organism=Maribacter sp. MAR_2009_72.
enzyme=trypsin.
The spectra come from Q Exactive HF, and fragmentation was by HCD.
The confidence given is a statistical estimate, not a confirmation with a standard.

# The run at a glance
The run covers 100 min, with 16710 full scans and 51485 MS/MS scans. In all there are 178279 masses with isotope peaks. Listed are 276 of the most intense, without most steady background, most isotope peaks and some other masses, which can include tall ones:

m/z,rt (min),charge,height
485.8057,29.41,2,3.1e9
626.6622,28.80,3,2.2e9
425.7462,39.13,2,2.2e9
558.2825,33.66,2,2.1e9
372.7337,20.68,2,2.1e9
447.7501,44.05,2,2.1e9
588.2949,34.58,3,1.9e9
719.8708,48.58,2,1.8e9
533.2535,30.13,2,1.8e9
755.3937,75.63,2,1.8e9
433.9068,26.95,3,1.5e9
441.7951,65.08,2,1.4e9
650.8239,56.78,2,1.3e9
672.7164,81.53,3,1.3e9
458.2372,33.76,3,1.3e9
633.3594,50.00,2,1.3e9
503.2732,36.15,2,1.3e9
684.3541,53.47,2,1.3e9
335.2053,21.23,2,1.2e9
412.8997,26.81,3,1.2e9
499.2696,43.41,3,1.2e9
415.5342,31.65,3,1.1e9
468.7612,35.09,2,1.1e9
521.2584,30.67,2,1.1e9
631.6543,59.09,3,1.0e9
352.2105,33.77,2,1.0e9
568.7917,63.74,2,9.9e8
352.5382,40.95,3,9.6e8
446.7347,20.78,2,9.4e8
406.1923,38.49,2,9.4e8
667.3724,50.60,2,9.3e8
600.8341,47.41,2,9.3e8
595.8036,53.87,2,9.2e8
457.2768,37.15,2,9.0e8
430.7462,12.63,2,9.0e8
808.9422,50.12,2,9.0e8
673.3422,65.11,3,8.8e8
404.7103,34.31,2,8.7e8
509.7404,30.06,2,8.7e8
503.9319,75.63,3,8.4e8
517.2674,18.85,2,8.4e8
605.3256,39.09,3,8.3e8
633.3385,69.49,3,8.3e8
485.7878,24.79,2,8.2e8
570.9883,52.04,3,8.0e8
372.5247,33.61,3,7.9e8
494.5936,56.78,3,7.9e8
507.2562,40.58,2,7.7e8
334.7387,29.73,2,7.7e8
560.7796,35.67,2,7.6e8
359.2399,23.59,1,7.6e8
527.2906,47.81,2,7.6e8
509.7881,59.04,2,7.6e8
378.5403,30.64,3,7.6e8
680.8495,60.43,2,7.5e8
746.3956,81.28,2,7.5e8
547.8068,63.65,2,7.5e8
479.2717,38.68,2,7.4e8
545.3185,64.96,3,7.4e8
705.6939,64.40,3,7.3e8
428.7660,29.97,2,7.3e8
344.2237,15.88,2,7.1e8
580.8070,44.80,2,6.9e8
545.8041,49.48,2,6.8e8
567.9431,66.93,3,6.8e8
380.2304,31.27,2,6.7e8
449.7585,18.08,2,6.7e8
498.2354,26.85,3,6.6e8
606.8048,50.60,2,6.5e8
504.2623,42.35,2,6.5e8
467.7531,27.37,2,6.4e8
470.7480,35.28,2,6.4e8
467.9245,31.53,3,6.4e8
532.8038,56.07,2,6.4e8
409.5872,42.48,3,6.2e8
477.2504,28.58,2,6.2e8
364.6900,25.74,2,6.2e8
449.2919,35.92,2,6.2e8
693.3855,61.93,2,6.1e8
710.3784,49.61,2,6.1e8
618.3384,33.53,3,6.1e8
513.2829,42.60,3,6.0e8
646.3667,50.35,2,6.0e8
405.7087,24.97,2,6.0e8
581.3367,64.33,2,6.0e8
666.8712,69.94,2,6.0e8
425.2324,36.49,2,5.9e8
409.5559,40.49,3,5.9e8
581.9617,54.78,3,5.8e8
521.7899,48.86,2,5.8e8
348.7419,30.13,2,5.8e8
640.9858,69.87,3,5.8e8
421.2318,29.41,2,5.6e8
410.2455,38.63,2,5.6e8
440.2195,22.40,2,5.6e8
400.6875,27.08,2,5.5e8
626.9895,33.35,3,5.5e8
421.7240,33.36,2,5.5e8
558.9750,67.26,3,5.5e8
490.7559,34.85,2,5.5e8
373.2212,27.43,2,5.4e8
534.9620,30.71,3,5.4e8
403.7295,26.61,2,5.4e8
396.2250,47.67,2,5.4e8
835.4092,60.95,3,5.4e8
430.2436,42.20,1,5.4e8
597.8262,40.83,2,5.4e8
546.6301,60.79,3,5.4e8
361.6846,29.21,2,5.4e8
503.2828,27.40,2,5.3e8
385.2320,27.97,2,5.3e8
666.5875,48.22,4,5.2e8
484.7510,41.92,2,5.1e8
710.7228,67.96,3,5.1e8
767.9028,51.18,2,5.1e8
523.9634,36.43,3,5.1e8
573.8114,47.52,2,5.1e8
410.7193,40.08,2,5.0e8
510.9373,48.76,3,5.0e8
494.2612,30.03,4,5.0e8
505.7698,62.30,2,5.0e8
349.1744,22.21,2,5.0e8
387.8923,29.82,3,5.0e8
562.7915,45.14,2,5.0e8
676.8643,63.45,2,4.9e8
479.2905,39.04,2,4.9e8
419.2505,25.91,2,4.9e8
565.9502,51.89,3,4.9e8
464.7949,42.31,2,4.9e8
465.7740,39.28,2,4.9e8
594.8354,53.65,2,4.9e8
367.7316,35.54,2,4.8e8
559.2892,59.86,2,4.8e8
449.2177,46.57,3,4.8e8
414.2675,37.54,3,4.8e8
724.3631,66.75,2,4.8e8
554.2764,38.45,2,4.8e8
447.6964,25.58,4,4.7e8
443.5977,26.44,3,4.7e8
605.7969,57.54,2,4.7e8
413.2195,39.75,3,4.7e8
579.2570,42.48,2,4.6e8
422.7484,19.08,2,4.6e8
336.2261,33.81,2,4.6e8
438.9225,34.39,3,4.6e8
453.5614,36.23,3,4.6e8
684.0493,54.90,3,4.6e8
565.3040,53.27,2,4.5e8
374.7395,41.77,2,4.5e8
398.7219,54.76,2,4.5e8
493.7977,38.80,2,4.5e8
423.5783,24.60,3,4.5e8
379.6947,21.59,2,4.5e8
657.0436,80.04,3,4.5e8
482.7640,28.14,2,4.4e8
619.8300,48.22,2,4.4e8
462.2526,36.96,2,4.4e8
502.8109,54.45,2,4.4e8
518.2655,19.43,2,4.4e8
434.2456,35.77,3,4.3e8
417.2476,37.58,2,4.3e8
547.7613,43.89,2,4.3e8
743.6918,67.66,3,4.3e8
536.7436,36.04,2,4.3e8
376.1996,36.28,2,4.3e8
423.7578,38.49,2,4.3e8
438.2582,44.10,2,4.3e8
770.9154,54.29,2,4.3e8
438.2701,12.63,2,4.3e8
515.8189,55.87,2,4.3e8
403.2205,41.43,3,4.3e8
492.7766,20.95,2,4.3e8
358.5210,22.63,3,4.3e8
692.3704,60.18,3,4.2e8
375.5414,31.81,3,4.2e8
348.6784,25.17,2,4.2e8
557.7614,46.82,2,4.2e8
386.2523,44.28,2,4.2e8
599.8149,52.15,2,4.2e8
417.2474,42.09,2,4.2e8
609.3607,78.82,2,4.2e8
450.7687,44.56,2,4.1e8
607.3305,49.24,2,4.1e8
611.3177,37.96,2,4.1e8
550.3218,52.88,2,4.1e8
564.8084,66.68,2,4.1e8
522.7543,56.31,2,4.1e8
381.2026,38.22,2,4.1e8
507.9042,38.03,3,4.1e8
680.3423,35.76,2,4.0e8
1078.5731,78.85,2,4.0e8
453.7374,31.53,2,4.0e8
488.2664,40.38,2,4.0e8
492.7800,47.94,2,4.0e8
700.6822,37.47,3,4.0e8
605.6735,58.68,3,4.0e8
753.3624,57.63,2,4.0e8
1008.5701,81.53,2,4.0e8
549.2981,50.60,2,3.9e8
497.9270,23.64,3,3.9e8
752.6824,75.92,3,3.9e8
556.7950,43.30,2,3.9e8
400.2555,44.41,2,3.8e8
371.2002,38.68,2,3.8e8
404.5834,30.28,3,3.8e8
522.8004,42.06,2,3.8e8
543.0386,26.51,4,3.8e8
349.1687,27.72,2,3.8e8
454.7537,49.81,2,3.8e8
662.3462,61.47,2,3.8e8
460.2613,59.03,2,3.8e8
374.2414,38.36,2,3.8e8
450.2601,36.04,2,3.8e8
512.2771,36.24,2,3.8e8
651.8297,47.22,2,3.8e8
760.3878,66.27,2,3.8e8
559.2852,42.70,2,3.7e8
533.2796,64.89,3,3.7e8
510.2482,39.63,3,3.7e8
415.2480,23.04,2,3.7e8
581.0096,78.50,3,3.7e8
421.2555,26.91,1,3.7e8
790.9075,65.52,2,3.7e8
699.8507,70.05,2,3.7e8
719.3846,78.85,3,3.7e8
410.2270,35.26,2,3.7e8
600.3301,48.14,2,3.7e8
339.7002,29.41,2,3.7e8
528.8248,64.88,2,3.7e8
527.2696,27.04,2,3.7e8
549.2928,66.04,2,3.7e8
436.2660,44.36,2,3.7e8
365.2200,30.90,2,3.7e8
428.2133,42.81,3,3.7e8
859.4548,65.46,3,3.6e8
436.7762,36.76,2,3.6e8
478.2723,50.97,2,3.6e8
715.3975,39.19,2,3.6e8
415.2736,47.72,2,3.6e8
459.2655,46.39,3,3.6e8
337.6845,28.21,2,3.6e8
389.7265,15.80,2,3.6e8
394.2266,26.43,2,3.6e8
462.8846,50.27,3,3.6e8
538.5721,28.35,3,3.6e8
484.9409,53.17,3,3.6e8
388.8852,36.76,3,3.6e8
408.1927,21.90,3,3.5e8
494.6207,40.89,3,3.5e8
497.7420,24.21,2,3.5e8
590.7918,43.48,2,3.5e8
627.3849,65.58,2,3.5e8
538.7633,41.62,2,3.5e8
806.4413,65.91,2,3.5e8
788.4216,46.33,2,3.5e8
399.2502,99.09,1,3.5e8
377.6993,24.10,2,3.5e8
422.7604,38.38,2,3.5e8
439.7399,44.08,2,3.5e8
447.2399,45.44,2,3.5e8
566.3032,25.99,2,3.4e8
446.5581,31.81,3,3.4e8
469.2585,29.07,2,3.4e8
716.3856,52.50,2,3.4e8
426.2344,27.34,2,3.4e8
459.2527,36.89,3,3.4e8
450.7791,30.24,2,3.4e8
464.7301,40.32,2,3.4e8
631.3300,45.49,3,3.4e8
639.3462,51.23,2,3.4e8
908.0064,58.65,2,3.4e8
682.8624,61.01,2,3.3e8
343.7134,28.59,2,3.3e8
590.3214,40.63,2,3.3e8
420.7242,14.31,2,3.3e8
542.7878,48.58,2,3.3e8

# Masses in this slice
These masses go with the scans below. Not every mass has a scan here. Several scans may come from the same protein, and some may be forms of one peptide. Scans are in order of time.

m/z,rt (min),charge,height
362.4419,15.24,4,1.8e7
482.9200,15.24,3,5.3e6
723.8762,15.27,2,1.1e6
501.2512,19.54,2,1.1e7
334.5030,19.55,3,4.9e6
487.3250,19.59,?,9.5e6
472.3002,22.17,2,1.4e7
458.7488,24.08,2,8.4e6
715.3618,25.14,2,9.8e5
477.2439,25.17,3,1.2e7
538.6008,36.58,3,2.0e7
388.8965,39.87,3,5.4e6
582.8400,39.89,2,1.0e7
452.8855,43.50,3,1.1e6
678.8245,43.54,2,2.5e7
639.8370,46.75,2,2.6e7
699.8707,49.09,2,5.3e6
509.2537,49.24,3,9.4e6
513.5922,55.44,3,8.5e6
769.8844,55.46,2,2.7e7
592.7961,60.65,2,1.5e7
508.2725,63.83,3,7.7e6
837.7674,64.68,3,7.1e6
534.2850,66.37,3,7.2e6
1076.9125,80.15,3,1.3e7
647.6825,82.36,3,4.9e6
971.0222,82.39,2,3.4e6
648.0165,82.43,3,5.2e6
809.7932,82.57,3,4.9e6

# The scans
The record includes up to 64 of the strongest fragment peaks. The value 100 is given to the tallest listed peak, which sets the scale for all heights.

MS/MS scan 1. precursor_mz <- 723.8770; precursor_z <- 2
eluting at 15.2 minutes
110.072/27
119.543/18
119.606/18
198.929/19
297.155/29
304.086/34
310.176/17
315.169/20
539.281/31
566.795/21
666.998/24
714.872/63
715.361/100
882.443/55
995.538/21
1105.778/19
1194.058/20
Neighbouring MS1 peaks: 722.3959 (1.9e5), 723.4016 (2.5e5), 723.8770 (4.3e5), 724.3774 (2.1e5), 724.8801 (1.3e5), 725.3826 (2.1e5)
Matched peaks: y8 = 882.44, y9 +L = 995.54, y10^2 +H = 566.80, b3 +QSV = 315.17, b3-18 = 297.16, precursor-18^2 = 714.87, precursor-17^2 = 715.36, Imm-H = 110.07
Peptide call: QSVHLAENVHQGK
Certainty: 90%

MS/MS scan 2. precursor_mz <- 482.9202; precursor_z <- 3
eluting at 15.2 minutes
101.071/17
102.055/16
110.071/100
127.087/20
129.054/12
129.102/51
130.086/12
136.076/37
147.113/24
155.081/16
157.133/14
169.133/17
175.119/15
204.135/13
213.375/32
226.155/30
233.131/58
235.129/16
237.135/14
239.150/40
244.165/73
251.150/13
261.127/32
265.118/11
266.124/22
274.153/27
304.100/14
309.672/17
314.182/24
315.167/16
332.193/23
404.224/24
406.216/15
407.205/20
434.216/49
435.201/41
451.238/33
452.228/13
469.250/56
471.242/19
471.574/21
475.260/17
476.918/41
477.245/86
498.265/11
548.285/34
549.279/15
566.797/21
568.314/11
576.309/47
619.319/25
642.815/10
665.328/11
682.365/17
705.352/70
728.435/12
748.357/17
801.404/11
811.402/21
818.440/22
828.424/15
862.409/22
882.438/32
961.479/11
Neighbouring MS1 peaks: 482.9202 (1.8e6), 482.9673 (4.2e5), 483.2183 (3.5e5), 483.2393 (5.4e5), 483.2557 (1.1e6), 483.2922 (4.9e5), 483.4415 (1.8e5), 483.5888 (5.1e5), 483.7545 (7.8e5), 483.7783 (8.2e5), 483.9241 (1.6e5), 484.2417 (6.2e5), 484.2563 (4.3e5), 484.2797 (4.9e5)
Same neutral mass as scan 1, in a different charge state and at about the same time. Recurring here: scan 1's b3, y8 and y10^2.
Matched peaks: y1 +K = 147.11, y2 +G = 204.14, y3 +Q = 332.19, y4 +H = 469.25, y4^2 = 235.13, y5 +V = 568.31, y6 +N = 682.37, y7 +E = 811.40, y8 +A = 882.44, y9^2 +L = 498.27, y10^2 +H = 566.80, b3 +QSV = 315.17, b4 +H = 452.23, y1-18 = 129.10, y1-17 = 130.09, y3-18 = 314.18, y4-18 = 451.24, y6-17 = 665.33, b4-18 = 434.22, b4-17 = 435.20, b5-17 = 548.29, b5-18^2 = 274.15, b6-17 = 619.32, b6-18^2 = 309.67, b7-17 = 748.36, b8-17 = 862.41, b9-17 = 961.48, b10-18^2 = 549.28, a1 = 101.07, precursor-18^3 = 476.92, precursor-17^3 = 477.25, VH internal = 237.14, HL internal = 251.15, HQ internal = 266.12, Imm-E = 102.06, Imm-H = 110.07
Peptide call: QSVHLAENVHQGK
Certainty: 99%

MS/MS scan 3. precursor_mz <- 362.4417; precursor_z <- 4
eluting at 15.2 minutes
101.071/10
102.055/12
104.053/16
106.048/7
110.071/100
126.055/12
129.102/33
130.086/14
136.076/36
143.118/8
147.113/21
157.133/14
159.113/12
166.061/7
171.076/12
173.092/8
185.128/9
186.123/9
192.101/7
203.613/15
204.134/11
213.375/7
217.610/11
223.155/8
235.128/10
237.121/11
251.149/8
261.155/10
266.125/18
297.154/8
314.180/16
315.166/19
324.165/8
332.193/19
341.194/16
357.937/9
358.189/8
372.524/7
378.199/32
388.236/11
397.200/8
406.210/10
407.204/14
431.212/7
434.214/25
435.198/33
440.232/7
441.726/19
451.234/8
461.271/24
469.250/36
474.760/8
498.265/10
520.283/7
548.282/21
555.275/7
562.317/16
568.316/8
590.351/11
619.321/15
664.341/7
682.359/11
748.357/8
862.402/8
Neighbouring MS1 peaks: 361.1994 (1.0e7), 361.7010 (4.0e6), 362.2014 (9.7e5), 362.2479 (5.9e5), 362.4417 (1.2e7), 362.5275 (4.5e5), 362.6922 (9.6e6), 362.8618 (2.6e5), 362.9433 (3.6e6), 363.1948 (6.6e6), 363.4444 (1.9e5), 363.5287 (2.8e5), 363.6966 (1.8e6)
Same neutral mass as scan 2, at another charge and at about the same time. Recurring here: that scan's y1, y2, y3, y4, y4^2, y5, y6 and y9^2.
Matched peaks: y1 +K = 147.11, y2 +G = 204.13, y3 +Q = 332.19, y4 +H = 469.25, y4^2 = 235.13, y5 +V = 568.32, y6 +N = 682.36, y7^2 +E = 406.21, y8^2 +A = 441.73, y9^2 +L = 498.27, y10^3 +H = 378.20, y12^3 +SV = 440.23, b3 +QSV = 315.17, b10^3 = 372.52, b12^3 +QG = 434.21, y1-18 = 129.10, y1-17 = 130.09, y2-18 = 186.12, y3-18 = 314.18, y7-18^2 = 397.20, b3-18 = 297.15, b4-17 = 435.20, b4-18^2 = 217.61, b5-17 = 548.28, b6-17 = 619.32, b7-17 = 748.36, b8-17 = 862.40, b8-18^2 = 431.21, a1 = 101.07, precursor-18^4 = 357.94, precursor-17^4 = 358.19, LA-28 internal = 157.13, LA internal = 185.13, HL-28 internal = 223.16, HL internal = 251.15, HQ internal = 266.13, SVH internal = 324.17, Imm-E = 102.06, Imm-H = 110.07
Peptide call: QSVHLAENVHQGK
Certainty: 99%

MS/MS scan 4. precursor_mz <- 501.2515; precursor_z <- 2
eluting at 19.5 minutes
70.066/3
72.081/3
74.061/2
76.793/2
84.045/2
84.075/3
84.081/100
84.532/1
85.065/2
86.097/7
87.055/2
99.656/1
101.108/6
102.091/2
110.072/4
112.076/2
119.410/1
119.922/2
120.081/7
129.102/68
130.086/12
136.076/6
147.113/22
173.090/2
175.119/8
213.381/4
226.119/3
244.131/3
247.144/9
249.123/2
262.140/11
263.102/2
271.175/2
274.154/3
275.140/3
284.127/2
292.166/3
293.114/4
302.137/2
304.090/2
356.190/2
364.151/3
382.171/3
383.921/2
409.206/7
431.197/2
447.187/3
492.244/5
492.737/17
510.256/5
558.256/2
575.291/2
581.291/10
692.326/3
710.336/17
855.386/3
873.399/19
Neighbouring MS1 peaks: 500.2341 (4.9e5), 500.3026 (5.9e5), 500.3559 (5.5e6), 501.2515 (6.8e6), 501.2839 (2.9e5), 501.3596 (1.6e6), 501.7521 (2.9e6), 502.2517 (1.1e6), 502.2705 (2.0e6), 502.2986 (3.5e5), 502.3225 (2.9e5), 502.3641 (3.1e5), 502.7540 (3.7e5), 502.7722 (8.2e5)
Matched peaks: y1 +K = 147.11, y2 +D = 262.14, y3 +F = 409.21, y4 +T = 510.26, y5 +A = 581.29, y6 +E = 710.34, y7 +Y = 873.40, b2 +KY = 292.17, b4 +EA = 492.24, b7 +TFD = 855.39, y1-18 = 129.10, y1-17 = 130.09, y2-18 = 244.13, y6-18 = 692.33, b2-18 = 274.15, b2-17 = 275.14, b5-18 = 575.29, a1 = 101.11, precursor-17^2 = 492.74, EAT-18 internal = 284.13, EAT internal = 302.14, YEA internal = 364.15, Imm-T = 74.06, Imm-E-18 = 84.05, Imm-K-17 = 84.08, Imm-F = 120.08, Imm-Y = 136.08
Peptide call: KYEATFDK
Certainty: 99%

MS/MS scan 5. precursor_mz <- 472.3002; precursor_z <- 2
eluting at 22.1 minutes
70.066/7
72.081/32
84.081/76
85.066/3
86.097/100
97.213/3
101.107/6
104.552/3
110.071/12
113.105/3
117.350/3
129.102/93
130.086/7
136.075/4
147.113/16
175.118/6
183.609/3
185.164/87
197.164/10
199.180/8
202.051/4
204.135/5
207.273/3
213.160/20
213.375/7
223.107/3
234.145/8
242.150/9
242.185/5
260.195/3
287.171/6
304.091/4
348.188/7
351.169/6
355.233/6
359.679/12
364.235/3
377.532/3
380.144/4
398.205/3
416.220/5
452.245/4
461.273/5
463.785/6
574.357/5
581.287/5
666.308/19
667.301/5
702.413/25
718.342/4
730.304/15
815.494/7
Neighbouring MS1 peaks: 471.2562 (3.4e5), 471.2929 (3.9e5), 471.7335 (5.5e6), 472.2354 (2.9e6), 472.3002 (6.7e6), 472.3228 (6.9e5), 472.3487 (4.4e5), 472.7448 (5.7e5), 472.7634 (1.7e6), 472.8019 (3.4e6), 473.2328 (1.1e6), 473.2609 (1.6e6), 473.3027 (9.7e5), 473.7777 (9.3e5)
Matched peaks: y1 +K = 147.11, y2 +S = 234.15, y3 +N = 348.19, y4 +L = 461.27, y5 +L = 574.36, y7 +GA = 702.41, y8 +I = 815.49, b2 +KI = 242.19, y1-18 = 129.10, y1-17 = 130.09, a1 = 101.11, precursor-17^2 = 463.79, IGA internal = 242.15, IGAL internal = 355.23, Imm-K-17 = 84.08, Imm-L/I = 86.10
Peptide call: KIGALLNSK
Certainty: 99%

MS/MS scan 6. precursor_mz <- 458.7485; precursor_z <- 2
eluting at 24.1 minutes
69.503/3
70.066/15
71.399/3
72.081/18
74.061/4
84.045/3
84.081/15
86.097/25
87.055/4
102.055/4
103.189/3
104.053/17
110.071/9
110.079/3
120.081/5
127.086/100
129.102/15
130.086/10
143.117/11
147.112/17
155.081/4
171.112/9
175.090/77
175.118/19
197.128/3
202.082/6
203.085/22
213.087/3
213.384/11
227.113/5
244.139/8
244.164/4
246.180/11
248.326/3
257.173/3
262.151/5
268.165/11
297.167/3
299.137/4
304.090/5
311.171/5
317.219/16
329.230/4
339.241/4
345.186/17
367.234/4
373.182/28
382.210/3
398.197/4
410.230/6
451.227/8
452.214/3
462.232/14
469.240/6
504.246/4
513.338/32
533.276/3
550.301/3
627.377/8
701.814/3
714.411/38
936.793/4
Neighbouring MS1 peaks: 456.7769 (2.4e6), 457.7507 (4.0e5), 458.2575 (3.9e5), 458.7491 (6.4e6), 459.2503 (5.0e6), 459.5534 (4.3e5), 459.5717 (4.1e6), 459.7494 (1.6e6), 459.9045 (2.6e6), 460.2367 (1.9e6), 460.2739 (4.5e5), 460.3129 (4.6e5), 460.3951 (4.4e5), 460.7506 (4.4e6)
Matched peaks: y1 +K = 147.11, y2 +V = 246.18, y3 +A = 317.22, y5 +PV = 513.34, y5^2 = 257.17, y6 +N = 627.38, y7 +S = 714.41, b2 +AM = 203.09, y1-18 = 129.10, y1-17 = 130.09, a2 = 175.09, PVA internal = 268.17, SNP internal = 299.14, NPV internal = 311.17, PVAV internal = 367.23, NPVA internal = 382.21, Imm-P = 70.07, Imm-V = 72.08, Imm-K-17 = 84.08, Imm-N = 87.06, Imm-M = 104.05
Peptide call: AMSNPVAVK
Certainty: 99%
Protein: Lrp/AsnC ligand binding domain-containing protein (V1I91_05865, A0ABU7IRS7, Maribacter cobaltidurans)

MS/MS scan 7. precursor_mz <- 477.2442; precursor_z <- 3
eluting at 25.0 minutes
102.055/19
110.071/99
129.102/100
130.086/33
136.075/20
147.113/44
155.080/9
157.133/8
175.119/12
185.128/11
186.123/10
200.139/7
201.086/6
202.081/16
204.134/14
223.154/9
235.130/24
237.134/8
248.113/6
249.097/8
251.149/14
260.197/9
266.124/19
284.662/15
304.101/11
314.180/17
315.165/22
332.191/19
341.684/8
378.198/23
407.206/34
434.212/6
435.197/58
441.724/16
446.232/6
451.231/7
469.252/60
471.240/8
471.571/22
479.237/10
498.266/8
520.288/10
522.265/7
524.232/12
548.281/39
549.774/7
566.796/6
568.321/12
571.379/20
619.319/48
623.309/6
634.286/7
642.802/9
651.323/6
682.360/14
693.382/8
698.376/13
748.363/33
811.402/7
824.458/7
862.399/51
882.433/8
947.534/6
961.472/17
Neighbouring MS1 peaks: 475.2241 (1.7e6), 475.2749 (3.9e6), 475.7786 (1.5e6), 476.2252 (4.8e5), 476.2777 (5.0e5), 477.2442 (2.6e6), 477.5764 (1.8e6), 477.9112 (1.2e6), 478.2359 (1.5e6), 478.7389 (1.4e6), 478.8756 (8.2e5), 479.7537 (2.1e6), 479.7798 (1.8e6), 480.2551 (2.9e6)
Against scan 3, this peptide measures about 17.03 Da lighter. Recurring here: scan 3's y3, y4, y4^2, y5, y6, y8^2, y9^2 and y10^3.
Matched peaks: y1 +K = 147.11, y2 +G = 204.13, y3 +Q = 332.19, y4 +H = 469.25, y4^2 = 235.13, y5 +V = 568.32, y5^2 = 284.66, y6 +N = 682.36, y6^2 = 341.68, y7 +E = 811.40, y8 +A = 882.43, y8^2 = 441.72, y9^2 +L = 498.27, y10^2 +H = 566.80, y10^3 = 378.20, b4 = 435.20, b5 +L = 548.28, b6 +A = 619.32, b7 +E = 748.36, b8 +N = 862.40, b9 +V = 961.47, b10^2 +H = 549.77, y1-18 = 129.10, y1-17 = 130.09, y2-18 = 186.12, y3-18 = 314.18, y3-17 = 315.17, y12-17^2 = 651.32, a4 = 407.21, a5 = 520.29, precursor-18^3 = 471.24, precursor-17^3 = 471.57, LA-28 internal = 157.13, LA internal = 185.13, AE internal = 201.09, HL-28 internal = 223.15, VH internal = 237.13, HL internal = 251.15, HQ internal = 266.12, HLAE internal = 451.23, NVHQ internal = 479.24, Imm-E = 102.06, Imm-H = 110.07
Peptide call: (-17.03)-QSVHLAENVHQGK
Certainty: 99%

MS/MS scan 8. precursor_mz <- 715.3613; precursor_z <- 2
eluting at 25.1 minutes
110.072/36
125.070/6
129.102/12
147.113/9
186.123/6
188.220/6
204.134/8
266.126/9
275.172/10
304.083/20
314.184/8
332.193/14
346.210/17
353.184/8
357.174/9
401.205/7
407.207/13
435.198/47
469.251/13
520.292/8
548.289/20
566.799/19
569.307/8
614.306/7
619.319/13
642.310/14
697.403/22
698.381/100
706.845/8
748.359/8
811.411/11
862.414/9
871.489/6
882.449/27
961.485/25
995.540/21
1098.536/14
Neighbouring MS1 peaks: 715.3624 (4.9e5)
Same neutral mass as scan 7, in a different charge state and at about the same time. The peaks in common include that scan's b9, y1, y2, y3, y4, y7, y8 and y10^2.
Matched peaks: y1 +K = 147.11, y2 +G = 204.13, y3 +Q = 332.19, y4 +H = 469.25, y7 +ENV = 811.41, y8 +A = 882.45, y9 +L = 995.54, y10^2 +H = 566.80, b4 = 435.20, b5 +L = 548.29, b6 +A = 619.32, b7 +E = 748.36, b8 +N = 862.41, b9 +V = 961.49, b10 +H = 1098.54, b12^2 +QG = 642.31, y1-18 = 129.10, y2-18 = 186.12, y3-18 = 314.18, a4 = 407.21, a5 = 520.29, precursor-17^2 = 706.85, HQ internal = 266.13, Imm-H = 110.07
Peptide call: (-17.03)-QSVHLAENVHQGK
Certainty: 99%

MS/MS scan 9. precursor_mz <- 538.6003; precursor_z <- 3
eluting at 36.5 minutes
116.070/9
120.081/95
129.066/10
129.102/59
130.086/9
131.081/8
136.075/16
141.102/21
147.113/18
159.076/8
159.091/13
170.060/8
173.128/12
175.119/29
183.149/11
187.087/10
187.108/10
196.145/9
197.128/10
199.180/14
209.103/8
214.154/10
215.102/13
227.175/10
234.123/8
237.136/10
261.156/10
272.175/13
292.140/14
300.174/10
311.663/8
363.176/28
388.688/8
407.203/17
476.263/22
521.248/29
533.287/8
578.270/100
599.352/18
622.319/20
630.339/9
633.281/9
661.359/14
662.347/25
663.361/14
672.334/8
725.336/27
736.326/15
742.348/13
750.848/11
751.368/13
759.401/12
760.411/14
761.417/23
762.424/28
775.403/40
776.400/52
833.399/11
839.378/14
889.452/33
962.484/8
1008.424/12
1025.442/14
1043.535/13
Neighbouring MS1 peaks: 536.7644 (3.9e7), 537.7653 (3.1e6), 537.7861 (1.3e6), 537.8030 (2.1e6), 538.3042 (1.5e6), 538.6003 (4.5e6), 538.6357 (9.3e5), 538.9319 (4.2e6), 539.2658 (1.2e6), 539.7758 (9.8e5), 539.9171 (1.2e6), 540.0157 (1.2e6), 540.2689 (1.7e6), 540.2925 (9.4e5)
Matched peaks: y1 +R = 175.12, y3 +TM = 407.20, y4 +N = 521.25, y5 +G = 578.27, y6 +F = 725.34, y6^2 = 363.18, y7 +N = 839.38, y9 +GE = 1025.44, y14^2 = 750.85, b5 = 476.26, b8 +LGE = 775.40, b9 +N = 889.45, y9-17 = 1008.42, y14-17^2 = 742.35, a2 = 183.15, HA internal = 209.10, PGH internal = 292.14, Imm-F = 120.08
Peptide call: IPGHALGENFGNTMR
Certainty: 99%

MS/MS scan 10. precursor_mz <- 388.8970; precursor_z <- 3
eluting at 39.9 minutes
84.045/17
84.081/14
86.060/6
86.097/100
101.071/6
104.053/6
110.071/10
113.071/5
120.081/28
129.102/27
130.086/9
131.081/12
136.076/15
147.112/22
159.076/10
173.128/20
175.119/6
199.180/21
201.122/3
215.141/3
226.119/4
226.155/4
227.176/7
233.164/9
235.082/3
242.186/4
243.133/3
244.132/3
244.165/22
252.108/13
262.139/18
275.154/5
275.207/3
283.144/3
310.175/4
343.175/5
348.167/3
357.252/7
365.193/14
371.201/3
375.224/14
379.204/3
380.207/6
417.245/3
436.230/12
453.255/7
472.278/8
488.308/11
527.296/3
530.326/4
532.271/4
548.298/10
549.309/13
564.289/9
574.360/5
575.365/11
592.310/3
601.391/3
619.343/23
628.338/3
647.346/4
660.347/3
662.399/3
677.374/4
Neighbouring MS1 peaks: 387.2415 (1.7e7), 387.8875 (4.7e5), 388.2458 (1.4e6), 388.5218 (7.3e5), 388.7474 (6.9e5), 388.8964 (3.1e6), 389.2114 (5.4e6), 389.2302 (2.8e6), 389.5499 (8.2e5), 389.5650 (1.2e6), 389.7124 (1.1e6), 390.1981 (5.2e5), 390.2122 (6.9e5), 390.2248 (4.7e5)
Matched peaks: y1 +K = 147.11, y2 +D = 262.14, y3 +I = 375.22, y4 +L = 488.31, y5 +L = 601.39, b2 +NH = 252.11, b3 +L = 365.19, b4 +A = 436.23, b5 +Q = 564.29, b6 +L = 677.37, y1-18 = 129.10, y1-17 = 130.09, y2-18 = 244.13, b2-17 = 235.08, b3-17 = 348.17, b6-17 = 660.35, Imm-Q-17 = 84.05, Imm-K-17 = 84.08, Imm-L/I = 86.10, Imm-Q = 101.07, Imm-H = 110.07
Peptide call: NHLAQLLIDK
Certainty: 99%

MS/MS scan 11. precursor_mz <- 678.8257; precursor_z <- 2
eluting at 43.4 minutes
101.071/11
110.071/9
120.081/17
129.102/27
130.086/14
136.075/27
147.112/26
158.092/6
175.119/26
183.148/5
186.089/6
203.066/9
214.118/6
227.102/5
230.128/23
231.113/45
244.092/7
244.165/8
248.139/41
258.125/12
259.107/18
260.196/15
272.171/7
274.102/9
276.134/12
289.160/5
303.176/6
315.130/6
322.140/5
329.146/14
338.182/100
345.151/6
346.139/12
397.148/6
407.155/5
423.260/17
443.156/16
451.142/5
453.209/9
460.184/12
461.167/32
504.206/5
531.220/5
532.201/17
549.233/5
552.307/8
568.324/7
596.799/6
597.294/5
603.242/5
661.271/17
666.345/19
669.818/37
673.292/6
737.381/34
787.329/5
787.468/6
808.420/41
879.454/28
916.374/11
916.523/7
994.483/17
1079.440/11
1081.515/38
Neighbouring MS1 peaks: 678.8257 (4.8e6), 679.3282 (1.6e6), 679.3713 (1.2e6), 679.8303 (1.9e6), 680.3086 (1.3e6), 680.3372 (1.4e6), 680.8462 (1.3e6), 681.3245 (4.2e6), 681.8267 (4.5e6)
Matched peaks: y1 +K = 147.11, y2 +L = 260.20, y3 +Y = 423.26, y4 +E = 552.31, y5 +N = 666.35, y6 +A = 737.38, y7 +A = 808.42, y8 +A = 879.45, y9 +D = 994.48, y10 +S = 1081.52, b2 +QF = 276.13, b5 +SDA = 549.23, y1-18 = 129.10, y1-17 = 130.09, b2-18 = 258.13, b2-17 = 259.11, b3-17 = 346.14, b4-18 = 460.18, b4-17 = 461.17, b5-18 = 531.22, b5-17 = 532.20, b6-17 = 603.24, b7-18 = 673.29, b8-18 = 787.33, b9-18 = 916.37, b10-18 = 1079.44, a1 = 101.07, a2 = 248.14, precursor-18^2 = 669.82, AN-28 internal = 158.09, AN internal = 186.09, SD internal = 203.07, AAA internal = 214.12, NE internal = 244.09, SDA internal = 274.10, ANE internal = 315.13, DAAA internal = 329.15, NEY internal = 407.16, Imm-F = 120.08, Imm-Y = 136.08
Peptide call: QFSDAAANEYLK
Certainty: 99%

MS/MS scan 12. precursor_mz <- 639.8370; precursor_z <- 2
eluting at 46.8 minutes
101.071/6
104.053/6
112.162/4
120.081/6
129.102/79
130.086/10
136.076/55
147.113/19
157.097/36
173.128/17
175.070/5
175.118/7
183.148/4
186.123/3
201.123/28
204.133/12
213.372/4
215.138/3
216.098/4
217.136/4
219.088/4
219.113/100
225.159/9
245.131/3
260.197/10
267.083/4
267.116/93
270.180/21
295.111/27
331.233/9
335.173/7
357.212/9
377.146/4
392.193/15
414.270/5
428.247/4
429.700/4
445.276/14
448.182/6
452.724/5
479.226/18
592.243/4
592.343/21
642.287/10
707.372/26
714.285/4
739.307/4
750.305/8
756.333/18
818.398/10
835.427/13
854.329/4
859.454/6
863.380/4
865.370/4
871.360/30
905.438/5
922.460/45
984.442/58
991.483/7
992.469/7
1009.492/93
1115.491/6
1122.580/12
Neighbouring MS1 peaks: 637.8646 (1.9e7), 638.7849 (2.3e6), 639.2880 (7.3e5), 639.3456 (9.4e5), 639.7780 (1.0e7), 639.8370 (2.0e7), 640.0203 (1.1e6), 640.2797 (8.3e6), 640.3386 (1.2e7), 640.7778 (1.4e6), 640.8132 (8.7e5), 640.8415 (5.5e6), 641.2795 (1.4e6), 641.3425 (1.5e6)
Matched peaks: y1 +K = 147.11, y2 +L = 260.20, y3 +A = 331.23, y4 +N = 445.28, y5 +F = 592.34, y6 +D = 707.37, y7 +Q = 835.43, y8 +S = 922.46, y9 +S = 1009.49, y10 +I = 1122.58, b2 +GV = 157.10, b3 +I = 270.18, b4 +S = 357.21, y1-17 = 130.09, y4-17 = 428.25, y7-17 = 818.40, y8-17 = 905.44, y8-18^2 = 452.72, y9-18 = 991.48, y9-17 = 992.47, a2 = 129.10, IS-28 internal = 173.13, SS internal = 175.07, IS internal = 201.12, SQ internal = 216.10, DFN internal = 377.15, DFNA internal = 448.18, Imm-Q = 101.07, Imm-F = 120.08
Peptide call: GVISSQDFNALK
Certainty: 99%
Likely interfering peptide: YMLDNYSGMGK, charge 2, m/z 639.78; its peaks: y2 = 204.13, b2 = 295.11, y3 = 335.17, y4 = 392.19, y5 = 479.23, y6 = 642.29, y7 = 756.33, y8 = 871.36, y9 = 984.44, y10 = 1115.49

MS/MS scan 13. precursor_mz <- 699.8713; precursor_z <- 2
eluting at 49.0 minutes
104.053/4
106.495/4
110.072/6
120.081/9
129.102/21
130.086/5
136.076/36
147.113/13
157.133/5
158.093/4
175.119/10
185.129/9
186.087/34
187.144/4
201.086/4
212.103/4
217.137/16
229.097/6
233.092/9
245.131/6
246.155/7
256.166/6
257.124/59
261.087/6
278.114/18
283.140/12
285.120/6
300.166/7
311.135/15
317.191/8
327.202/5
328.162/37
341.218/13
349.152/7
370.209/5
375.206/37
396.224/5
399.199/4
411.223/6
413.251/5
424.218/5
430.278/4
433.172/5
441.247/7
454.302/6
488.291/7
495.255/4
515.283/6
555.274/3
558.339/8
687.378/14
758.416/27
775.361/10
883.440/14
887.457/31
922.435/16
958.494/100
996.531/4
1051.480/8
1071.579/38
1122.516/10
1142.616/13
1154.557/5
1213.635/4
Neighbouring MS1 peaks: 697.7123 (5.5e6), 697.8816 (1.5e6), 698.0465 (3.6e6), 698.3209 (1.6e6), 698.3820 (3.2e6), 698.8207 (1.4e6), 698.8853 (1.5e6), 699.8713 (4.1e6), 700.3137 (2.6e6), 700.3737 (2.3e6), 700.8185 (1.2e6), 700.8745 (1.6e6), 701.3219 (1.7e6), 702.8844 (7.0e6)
Matched peaks: y1 +R = 175.12, y2 +A = 246.16, y3 +A = 317.19, y4 +L = 430.28, y5 +Q = 558.34, y6 +E = 687.38, y7 +A = 758.42, y8 +E = 887.46, y9 +A = 958.49, y10 +I = 1071.58, y11 +A = 1142.62, b2 +AN = 186.09, b3 +A = 257.12, b4 +A = 328.16, b5 +I = 441.25, y3-17 = 300.17, y4-17 = 413.25, b4-17 = 311.14, b5-17 = 424.22, b6-17 = 495.26, a2 = 158.09, AI-28 internal = 157.13, AI internal = 185.13, AE internal = 201.09, AAI internal = 256.17, AAIA internal = 327.20, NAAI internal = 370.21
Peptide call: ANAAIAEAEQLAAR
Certainty: 99%

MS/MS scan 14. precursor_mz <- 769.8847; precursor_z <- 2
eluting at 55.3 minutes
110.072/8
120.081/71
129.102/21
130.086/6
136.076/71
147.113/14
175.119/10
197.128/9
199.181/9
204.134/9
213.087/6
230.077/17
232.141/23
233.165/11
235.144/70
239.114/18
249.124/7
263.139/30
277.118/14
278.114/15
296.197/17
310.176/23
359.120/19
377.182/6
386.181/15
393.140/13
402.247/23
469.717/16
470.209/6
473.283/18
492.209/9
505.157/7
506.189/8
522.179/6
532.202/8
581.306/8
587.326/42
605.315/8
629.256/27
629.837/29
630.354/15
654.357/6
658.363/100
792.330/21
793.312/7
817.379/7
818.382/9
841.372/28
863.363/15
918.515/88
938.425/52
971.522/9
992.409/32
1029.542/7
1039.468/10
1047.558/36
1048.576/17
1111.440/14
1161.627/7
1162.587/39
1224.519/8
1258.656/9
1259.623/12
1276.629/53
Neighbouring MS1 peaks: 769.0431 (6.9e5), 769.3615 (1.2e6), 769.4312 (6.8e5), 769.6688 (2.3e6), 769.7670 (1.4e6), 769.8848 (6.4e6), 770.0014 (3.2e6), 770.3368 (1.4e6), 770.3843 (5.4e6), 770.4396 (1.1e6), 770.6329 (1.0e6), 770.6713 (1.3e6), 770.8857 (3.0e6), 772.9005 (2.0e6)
Matched peaks: y1 +R = 175.12, y2 +G = 232.14, y4 +GI = 402.25, y5 +A = 473.28, y6 +N = 587.33, y7 +A = 658.36, y9 +FL = 918.52, y10 +E = 1047.56, y11 +D = 1162.59, y12 +N = 1276.63, b2 +VY = 263.14, b3 +N = 377.18, b4 +D = 492.21, y10-18 = 1029.54, a2 = 235.14, ND internal = 230.08, EF-28 internal = 249.12, EF internal = 277.12, YN internal = 278.11, NDE internal = 359.12, YND internal = 393.14, NDEF internal = 506.19, YNDE internal = 522.18, Imm-F = 120.08, Imm-Y = 136.08
Peptide call: VYNDEFLANAGIGR
Certainty: 99%

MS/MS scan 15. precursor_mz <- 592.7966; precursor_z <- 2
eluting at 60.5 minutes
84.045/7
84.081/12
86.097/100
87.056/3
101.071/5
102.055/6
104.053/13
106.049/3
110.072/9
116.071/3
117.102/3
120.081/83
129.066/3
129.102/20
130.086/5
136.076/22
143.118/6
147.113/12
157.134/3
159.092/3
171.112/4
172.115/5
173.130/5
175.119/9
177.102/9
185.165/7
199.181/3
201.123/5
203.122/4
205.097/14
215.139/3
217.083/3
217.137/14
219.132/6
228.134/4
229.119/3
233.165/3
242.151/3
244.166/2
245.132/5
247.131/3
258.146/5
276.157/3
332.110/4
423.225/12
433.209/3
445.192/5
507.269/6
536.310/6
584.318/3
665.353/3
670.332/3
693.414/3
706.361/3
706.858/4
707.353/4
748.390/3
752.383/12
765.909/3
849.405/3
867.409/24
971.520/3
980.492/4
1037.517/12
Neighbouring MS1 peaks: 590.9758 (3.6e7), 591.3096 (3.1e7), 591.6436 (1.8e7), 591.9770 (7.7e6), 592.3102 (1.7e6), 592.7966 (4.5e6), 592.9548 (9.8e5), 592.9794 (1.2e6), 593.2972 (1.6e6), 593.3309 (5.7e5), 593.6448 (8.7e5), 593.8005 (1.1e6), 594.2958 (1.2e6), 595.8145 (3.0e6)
Matched peaks: y1 +K = 147.11, y2 +E = 276.16, y3 +F = 423.23, y4 +I = 536.31, y5 +E = 665.35, y6 +S = 752.38, y7 +D = 867.41, y8 +I = 980.49, y9 +G = 1037.52, b2 +FG = 205.10, b4 +ID = 433.21, y1-18 = 129.10, y1-17 = 130.09, y2-18 = 258.15, y7-18 = 849.41, a2 = 177.10, GI-28 internal = 143.12, GI internal = 171.11, ID-28 internal = 201.12, SE internal = 217.08, ID internal = 229.12, DSE internal = 332.11, IDSE internal = 445.19, Imm-E-18 = 84.05, Imm-K-17 = 84.08, Imm-L/I = 86.10, Imm-E = 102.06, Imm-F = 120.08
Peptide call: FGIDSEIFEK
Certainty: 99%

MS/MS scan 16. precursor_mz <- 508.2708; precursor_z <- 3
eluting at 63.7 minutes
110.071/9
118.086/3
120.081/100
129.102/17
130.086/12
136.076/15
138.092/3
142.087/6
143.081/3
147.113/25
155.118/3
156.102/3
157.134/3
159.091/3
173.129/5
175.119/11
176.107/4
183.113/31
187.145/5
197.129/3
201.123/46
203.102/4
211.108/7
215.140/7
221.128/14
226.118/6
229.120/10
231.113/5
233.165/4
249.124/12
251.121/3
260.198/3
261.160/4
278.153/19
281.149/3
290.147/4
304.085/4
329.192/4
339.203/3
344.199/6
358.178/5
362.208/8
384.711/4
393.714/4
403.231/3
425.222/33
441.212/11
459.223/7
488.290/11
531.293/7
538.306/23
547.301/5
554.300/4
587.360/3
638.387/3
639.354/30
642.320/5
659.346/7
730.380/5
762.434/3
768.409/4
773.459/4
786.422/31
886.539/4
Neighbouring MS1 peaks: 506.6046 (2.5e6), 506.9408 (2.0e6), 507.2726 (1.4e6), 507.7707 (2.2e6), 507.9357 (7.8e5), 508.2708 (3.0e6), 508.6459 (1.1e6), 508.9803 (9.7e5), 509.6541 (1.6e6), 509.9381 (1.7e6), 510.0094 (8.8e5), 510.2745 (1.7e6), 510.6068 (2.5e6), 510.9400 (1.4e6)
Matched peaks: y1 +R = 175.12, y2 +D = 290.15, y3 +I = 403.23, y4 +Q = 531.29, y5 +Q = 659.35, y6 +A = 730.38, y5-17 = 642.32, a2 = 203.10, TFI-18 internal = 344.20, TFI internal = 362.21, Imm-F = 120.08
Peptide call: TETFISLAQQIDR with an M+1 precursor
Certainty: 80%
Alternatives: something else (confidence 20%)
Protein: Lrp/AsnC ligand binding domain-containing protein (V1I91_05865, A0ABU7IRS7, Maribacter cobaltidurans), if the peptide is right

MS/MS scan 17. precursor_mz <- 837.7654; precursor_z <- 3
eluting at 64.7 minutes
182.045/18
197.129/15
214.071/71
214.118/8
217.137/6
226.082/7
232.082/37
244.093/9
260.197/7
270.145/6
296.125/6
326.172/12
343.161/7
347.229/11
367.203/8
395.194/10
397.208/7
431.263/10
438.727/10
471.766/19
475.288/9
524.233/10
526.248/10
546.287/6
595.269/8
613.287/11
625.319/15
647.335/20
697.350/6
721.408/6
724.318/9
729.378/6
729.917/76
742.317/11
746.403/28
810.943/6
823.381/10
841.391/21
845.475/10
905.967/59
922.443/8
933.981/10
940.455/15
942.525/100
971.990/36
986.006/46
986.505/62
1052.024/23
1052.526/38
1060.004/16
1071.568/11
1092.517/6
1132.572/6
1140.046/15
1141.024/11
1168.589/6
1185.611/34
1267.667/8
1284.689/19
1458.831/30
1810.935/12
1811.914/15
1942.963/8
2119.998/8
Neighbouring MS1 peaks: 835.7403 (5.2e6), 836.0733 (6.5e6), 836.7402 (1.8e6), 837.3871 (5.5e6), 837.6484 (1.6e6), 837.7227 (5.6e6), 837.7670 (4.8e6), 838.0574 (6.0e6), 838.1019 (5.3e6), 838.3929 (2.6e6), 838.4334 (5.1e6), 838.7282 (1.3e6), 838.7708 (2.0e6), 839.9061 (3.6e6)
Matched peaks: y4 = 431.26, y5 +D = 546.29, y6 +T = 647.34, y7 +V = 746.40, y8 +V = 845.48, y9 +P = 942.53, y9^2 = 471.77, y10 +E = 1071.57, y11 +N = 1185.61, y12 +V = 1284.69, b6 = 613.29, b7 +E = 742.32, b8 +V = 841.39, b9 +V = 940.46, y7-17 = 729.38, y11-17 = 1168.59, y12-17 = 1267.67, b3-18 = 296.13, b4-18 = 395.19, b5-18 = 524.23, b6-18 = 595.27, b7-18 = 724.32, b8-18 = 823.38, b9-18 = 922.44, PVE internal = 326.17, VNE internal = 343.16, PVEA internal = 397.21, PVEAE internal = 526.25, PVEAEV internal = 625.32
Peptide call: ESPVEAEVVTSVVNEPVVTDNAVK
Certainty: 99%

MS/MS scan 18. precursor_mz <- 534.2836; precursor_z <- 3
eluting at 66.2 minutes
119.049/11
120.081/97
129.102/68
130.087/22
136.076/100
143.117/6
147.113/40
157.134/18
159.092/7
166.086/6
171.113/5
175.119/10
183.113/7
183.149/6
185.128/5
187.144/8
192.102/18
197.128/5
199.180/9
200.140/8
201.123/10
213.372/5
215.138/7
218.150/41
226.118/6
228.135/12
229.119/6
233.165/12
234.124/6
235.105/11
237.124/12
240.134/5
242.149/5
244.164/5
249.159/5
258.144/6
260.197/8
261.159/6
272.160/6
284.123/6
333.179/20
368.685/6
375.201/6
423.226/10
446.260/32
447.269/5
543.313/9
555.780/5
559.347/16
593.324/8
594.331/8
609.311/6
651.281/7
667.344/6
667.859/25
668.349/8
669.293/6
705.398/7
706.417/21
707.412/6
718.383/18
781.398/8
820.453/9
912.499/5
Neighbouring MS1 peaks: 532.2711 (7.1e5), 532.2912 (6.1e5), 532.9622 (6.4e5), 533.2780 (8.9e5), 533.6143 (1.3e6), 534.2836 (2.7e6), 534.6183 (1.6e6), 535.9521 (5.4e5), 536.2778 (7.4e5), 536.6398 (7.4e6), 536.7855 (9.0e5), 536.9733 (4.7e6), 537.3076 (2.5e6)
Matched peaks: y1 +K = 147.11, y2 +A = 218.15, y3 +D = 333.18, y4 +I = 446.26, y5 +L = 559.35, y6 +F = 706.42, y7 +N = 820.45, b6 = 781.40, y1-18 = 129.10, y1-17 = 130.09, y2-18 = 200.14, y2-17 = 201.12, b5-17 = 651.28, NL internal = 228.14, ID internal = 229.12, FL-28 internal = 233.17, FL internal = 261.16, FNL internal = 375.20, Imm-F = 120.08, Imm-Y = 136.08
Peptide call: YKDFNLNFLIDAK
Certainty: 99%

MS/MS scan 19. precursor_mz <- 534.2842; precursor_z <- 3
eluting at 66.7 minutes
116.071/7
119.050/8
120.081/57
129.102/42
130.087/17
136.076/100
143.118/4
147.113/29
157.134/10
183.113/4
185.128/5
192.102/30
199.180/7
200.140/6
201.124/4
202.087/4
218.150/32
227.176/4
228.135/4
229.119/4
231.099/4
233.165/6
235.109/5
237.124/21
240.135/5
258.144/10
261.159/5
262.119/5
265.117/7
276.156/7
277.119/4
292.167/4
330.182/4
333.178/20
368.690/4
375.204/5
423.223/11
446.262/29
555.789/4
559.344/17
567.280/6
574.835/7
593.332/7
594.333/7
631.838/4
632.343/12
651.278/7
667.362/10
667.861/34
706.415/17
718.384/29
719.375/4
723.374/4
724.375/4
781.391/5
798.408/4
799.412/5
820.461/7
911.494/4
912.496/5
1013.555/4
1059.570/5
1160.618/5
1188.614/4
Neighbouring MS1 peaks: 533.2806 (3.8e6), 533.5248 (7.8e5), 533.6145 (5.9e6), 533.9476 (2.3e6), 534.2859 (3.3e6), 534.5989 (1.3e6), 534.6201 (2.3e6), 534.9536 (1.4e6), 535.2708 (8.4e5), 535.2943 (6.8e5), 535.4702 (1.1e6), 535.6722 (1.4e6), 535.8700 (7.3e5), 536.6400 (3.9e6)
Same precursor as scan 18. Recurring here: that scan's b6, y1, y2, y3, y4, y5, y6 and y7.
Matched peaks: y1 +K = 147.11, y2 +A = 218.15, y3 +D = 333.18, y4 +I = 446.26, y5 +L = 559.34, y6 +F = 706.42, y7 +N = 820.46, b2 +YK = 292.17, b6 = 781.39, y1-18 = 129.10, y1-17 = 130.09, y2-18 = 200.14, y2-17 = 201.12, b5-17 = 651.28, LI-28 internal = 199.18, LI internal = 227.18, NL internal = 228.14, ID internal = 229.12, FL-28 internal = 233.17, FL internal = 261.16, FN internal = 262.12, FNL internal = 375.20, Imm-F = 120.08, Imm-Y = 136.08
Peptide call: YKDFNLNFLIDAK
Certainty: 99%

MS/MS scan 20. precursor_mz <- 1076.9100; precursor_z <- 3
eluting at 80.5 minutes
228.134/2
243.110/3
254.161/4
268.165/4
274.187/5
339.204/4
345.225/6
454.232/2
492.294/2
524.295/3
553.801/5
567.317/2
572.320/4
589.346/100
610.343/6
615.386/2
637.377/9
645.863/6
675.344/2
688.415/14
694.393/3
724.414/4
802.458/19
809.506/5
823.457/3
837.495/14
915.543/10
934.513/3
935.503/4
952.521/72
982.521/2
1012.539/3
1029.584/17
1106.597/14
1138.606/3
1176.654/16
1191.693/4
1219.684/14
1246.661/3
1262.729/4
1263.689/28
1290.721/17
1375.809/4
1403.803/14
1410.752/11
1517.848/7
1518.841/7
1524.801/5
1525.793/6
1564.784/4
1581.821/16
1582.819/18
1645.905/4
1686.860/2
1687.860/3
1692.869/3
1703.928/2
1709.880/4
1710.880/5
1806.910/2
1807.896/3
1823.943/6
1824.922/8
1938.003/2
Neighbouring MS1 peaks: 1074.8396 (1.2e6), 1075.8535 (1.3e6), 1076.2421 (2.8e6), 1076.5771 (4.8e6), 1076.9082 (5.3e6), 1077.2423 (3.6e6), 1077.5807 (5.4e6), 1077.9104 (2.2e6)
Matched peaks: nothing assigned
Peptide call: no peptide assigned

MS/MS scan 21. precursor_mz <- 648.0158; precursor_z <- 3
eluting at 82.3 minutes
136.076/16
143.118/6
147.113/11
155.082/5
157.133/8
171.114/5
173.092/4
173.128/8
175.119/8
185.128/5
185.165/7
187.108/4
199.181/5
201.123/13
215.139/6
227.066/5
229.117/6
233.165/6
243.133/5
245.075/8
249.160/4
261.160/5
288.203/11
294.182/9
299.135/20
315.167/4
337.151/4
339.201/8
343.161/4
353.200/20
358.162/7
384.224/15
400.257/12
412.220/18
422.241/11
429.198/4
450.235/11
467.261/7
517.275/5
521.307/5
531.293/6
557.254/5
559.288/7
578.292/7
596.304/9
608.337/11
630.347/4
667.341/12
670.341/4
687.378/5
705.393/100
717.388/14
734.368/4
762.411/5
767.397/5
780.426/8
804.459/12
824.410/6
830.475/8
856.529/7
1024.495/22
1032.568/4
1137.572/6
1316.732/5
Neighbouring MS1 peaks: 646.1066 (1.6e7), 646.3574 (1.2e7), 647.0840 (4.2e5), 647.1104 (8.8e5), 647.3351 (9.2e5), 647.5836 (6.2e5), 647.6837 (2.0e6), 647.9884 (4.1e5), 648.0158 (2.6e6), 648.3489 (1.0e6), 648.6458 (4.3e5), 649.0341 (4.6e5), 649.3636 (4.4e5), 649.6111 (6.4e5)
Matched peaks: y1 +K = 147.11, y2 +F = 294.18, y4 +NI = 521.31, y4^2 = 261.16, y5 +S = 608.34, y6 +P = 705.39, y6^2 = 353.20, y7 +V = 804.46, y9 +DL = 1032.57, b6 = 596.30, b7 +A = 667.34, b8 +L = 780.43, b10 +ED = 1024.50, b11 +L = 1137.57, y6-18 = 687.38, b4-18 = 337.15, b5-18 = 450.24, b6-18 = 578.29, b8-18 = 762.41, a2 = 173.09, GP internal = 155.08, AL-28 internal = 157.13, AL internal = 185.13, DL-28 internal = 201.12, LE-28 internal = 215.14, ED-18 internal = 227.07, DL internal = 229.12, LE internal = 243.13, ED internal = 245.08, PSN internal = 299.14, SNI internal = 315.17, PLQ internal = 339.20, LED internal = 358.16, PSNI internal = 412.22, ALED internal = 429.20, PSNIF internal = 559.29
Peptide call: EAGPLQALEDLVPSNIFK with an M+1 precursor
Certainty: 99%

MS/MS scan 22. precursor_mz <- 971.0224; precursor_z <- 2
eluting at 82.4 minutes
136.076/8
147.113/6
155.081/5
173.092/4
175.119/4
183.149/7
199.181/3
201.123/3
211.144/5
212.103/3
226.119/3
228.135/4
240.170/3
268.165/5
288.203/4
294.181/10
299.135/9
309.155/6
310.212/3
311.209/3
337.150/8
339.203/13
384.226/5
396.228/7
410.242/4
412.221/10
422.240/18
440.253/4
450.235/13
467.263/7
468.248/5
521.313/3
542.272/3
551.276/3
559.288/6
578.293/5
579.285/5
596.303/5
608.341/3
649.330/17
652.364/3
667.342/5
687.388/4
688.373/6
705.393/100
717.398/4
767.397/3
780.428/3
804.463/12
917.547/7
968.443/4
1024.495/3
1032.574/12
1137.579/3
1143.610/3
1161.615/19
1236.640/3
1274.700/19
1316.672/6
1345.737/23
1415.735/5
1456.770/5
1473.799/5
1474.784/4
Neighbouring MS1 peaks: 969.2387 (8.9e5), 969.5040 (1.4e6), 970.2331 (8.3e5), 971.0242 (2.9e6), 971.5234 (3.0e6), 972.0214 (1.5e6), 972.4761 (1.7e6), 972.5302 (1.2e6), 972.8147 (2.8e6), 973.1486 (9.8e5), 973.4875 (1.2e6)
Matched peaks: y1 +K = 147.11, y2 +F = 294.18, y4 +NI = 521.31, y5 +S = 608.34, y6 +P = 705.39, y7 +V = 804.46, y8 +L = 917.55, y9 +D = 1032.57, y10 +E = 1161.62, y11 +L = 1274.70, y12 +A = 1345.74, y13 +Q = 1473.80, b5 = 468.25, b6 +Q = 596.30, b7 +A = 667.34, b8 +L = 780.43, b10 +ED = 1024.50, b11 +L = 1137.58, b12 +V = 1236.64, y6-18 = 687.39, y6-17 = 688.37, y10-18 = 1143.61, y13-17 = 1456.77, b4-18 = 337.15, b5-18 = 450.24, b6-18 = 578.29, b7-18 = 649.33, b13-17 = 1316.67, a2 = 173.09, a5 = 440.25, GP internal = 155.08, PL-28 internal = 183.15, PL internal = 211.14, AGP internal = 226.12, NI internal = 228.14, GPL internal = 268.17, PSN internal = 299.14, LVP internal = 310.21, PLQ internal = 339.20, GPLQ internal = 396.23, PLQA internal = 410.24, PSNI internal = 412.22, PSNIF internal = 559.29, PLQALE internal = 652.36
Peptide call: EAGPLQALEDLVPSNIFK
Certainty: 99%

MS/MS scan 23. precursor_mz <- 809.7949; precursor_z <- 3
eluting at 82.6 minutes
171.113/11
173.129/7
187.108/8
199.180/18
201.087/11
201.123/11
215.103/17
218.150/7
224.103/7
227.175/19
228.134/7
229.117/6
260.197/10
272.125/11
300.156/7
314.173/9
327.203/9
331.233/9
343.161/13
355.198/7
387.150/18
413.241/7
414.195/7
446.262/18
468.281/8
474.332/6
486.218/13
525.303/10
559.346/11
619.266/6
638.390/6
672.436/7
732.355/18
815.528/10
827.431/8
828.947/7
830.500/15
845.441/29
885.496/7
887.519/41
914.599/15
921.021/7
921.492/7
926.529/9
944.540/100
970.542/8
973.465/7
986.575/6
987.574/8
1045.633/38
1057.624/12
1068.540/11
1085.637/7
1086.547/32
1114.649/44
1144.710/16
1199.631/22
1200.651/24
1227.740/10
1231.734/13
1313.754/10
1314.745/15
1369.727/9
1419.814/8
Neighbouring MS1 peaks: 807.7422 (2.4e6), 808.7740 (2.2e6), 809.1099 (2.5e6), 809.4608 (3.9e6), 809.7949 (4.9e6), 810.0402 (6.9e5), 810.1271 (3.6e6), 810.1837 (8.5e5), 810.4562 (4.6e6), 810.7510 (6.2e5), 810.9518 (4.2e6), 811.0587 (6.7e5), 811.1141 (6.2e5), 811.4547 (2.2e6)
Matched peaks: y2 +AK = 218.15, y3 +L = 331.23, y4 +D = 446.26, y5 +L = 559.35, y6 +L = 672.44, y8 +GT = 830.50, y9 +G = 887.52, y10 +G = 944.54, y11 +I = 1057.62, y12 +G = 1114.65, y13 +I = 1227.74, b2 +IL = 227.18, b4 +AD = 413.24, b7 +FGD = 732.36, b8 +L = 845.44, b11 +PSG = 1086.55, b12 +I = 1199.63, b14 +IG = 1369.73, y2-17 = 201.12, y10-18 = 926.53, b8-18 = 827.43, b11-18 = 1068.54, a2 = 199.18, GI internal = 171.11, GIG internal = 228.13, DL internal = 229.12, LAD internal = 300.16, LPSG internal = 355.20, PSGII internal = 468.28, PSGIIG internal = 525.30
Peptide call: ILADFGDLPSGIIGIGGGTLLDLAK with an M+1 precursor
Certainty: 99%

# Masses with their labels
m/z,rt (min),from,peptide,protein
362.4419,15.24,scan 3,QSVHLAENVHQGK,-
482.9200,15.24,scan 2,QSVHLAENVHQGK,-
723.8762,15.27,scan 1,QSVHLAENVHQGK,-
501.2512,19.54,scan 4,KYEATFDK,-
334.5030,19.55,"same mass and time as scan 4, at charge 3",KYEATFDK,-
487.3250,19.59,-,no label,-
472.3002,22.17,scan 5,KIGALLNSK,-
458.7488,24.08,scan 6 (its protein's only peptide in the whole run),AMSNPVAVK,Lrp/AsnC ligand binding domain-containing protein (A0ABU7IRS7) (rests on one peptide)
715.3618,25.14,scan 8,(-17.03)-QSVHLAENVHQGK,-
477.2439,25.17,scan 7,(-17.03)-QSVHLAENVHQGK,-
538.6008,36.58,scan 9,IPGHALGENFGNTMR,-
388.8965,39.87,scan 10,NHLAQLLIDK,-
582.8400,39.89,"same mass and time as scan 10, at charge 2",NHLAQLLIDK,-
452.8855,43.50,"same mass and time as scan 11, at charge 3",QFSDAAANEYLK,-
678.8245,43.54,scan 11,QFSDAAANEYLK,-
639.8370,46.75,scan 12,GVISSQDFNALK,-
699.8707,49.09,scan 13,ANAAIAEAEQLAAR,-
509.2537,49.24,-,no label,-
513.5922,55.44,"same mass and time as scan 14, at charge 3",VYNDEFLANAGIGR,-
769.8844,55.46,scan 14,VYNDEFLANAGIGR,-
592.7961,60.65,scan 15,FGIDSEIFEK,-
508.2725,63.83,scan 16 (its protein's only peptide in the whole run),TETFISLAQQIDR with an M+1 precursor (uncertain),"Lrp/AsnC ligand binding domain-containing protein (A0ABU7IRS7), if the peptide is right (rests on one peptide)"
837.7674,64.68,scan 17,ESPVEAEVVTSVVNEPVVTDNAVK,-
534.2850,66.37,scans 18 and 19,YKDFNLNFLIDAK,-
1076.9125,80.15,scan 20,no label,-
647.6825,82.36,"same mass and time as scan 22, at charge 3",EAGPLQALEDLVPSNIFK,-
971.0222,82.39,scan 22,EAGPLQALEDLVPSNIFK,-
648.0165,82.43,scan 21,EAGPLQALEDLVPSNIFK with an M+1 precursor,-
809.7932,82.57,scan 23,ILADFGDLPSGIIGIGGGTLLDLAK with an M+1 precursor,-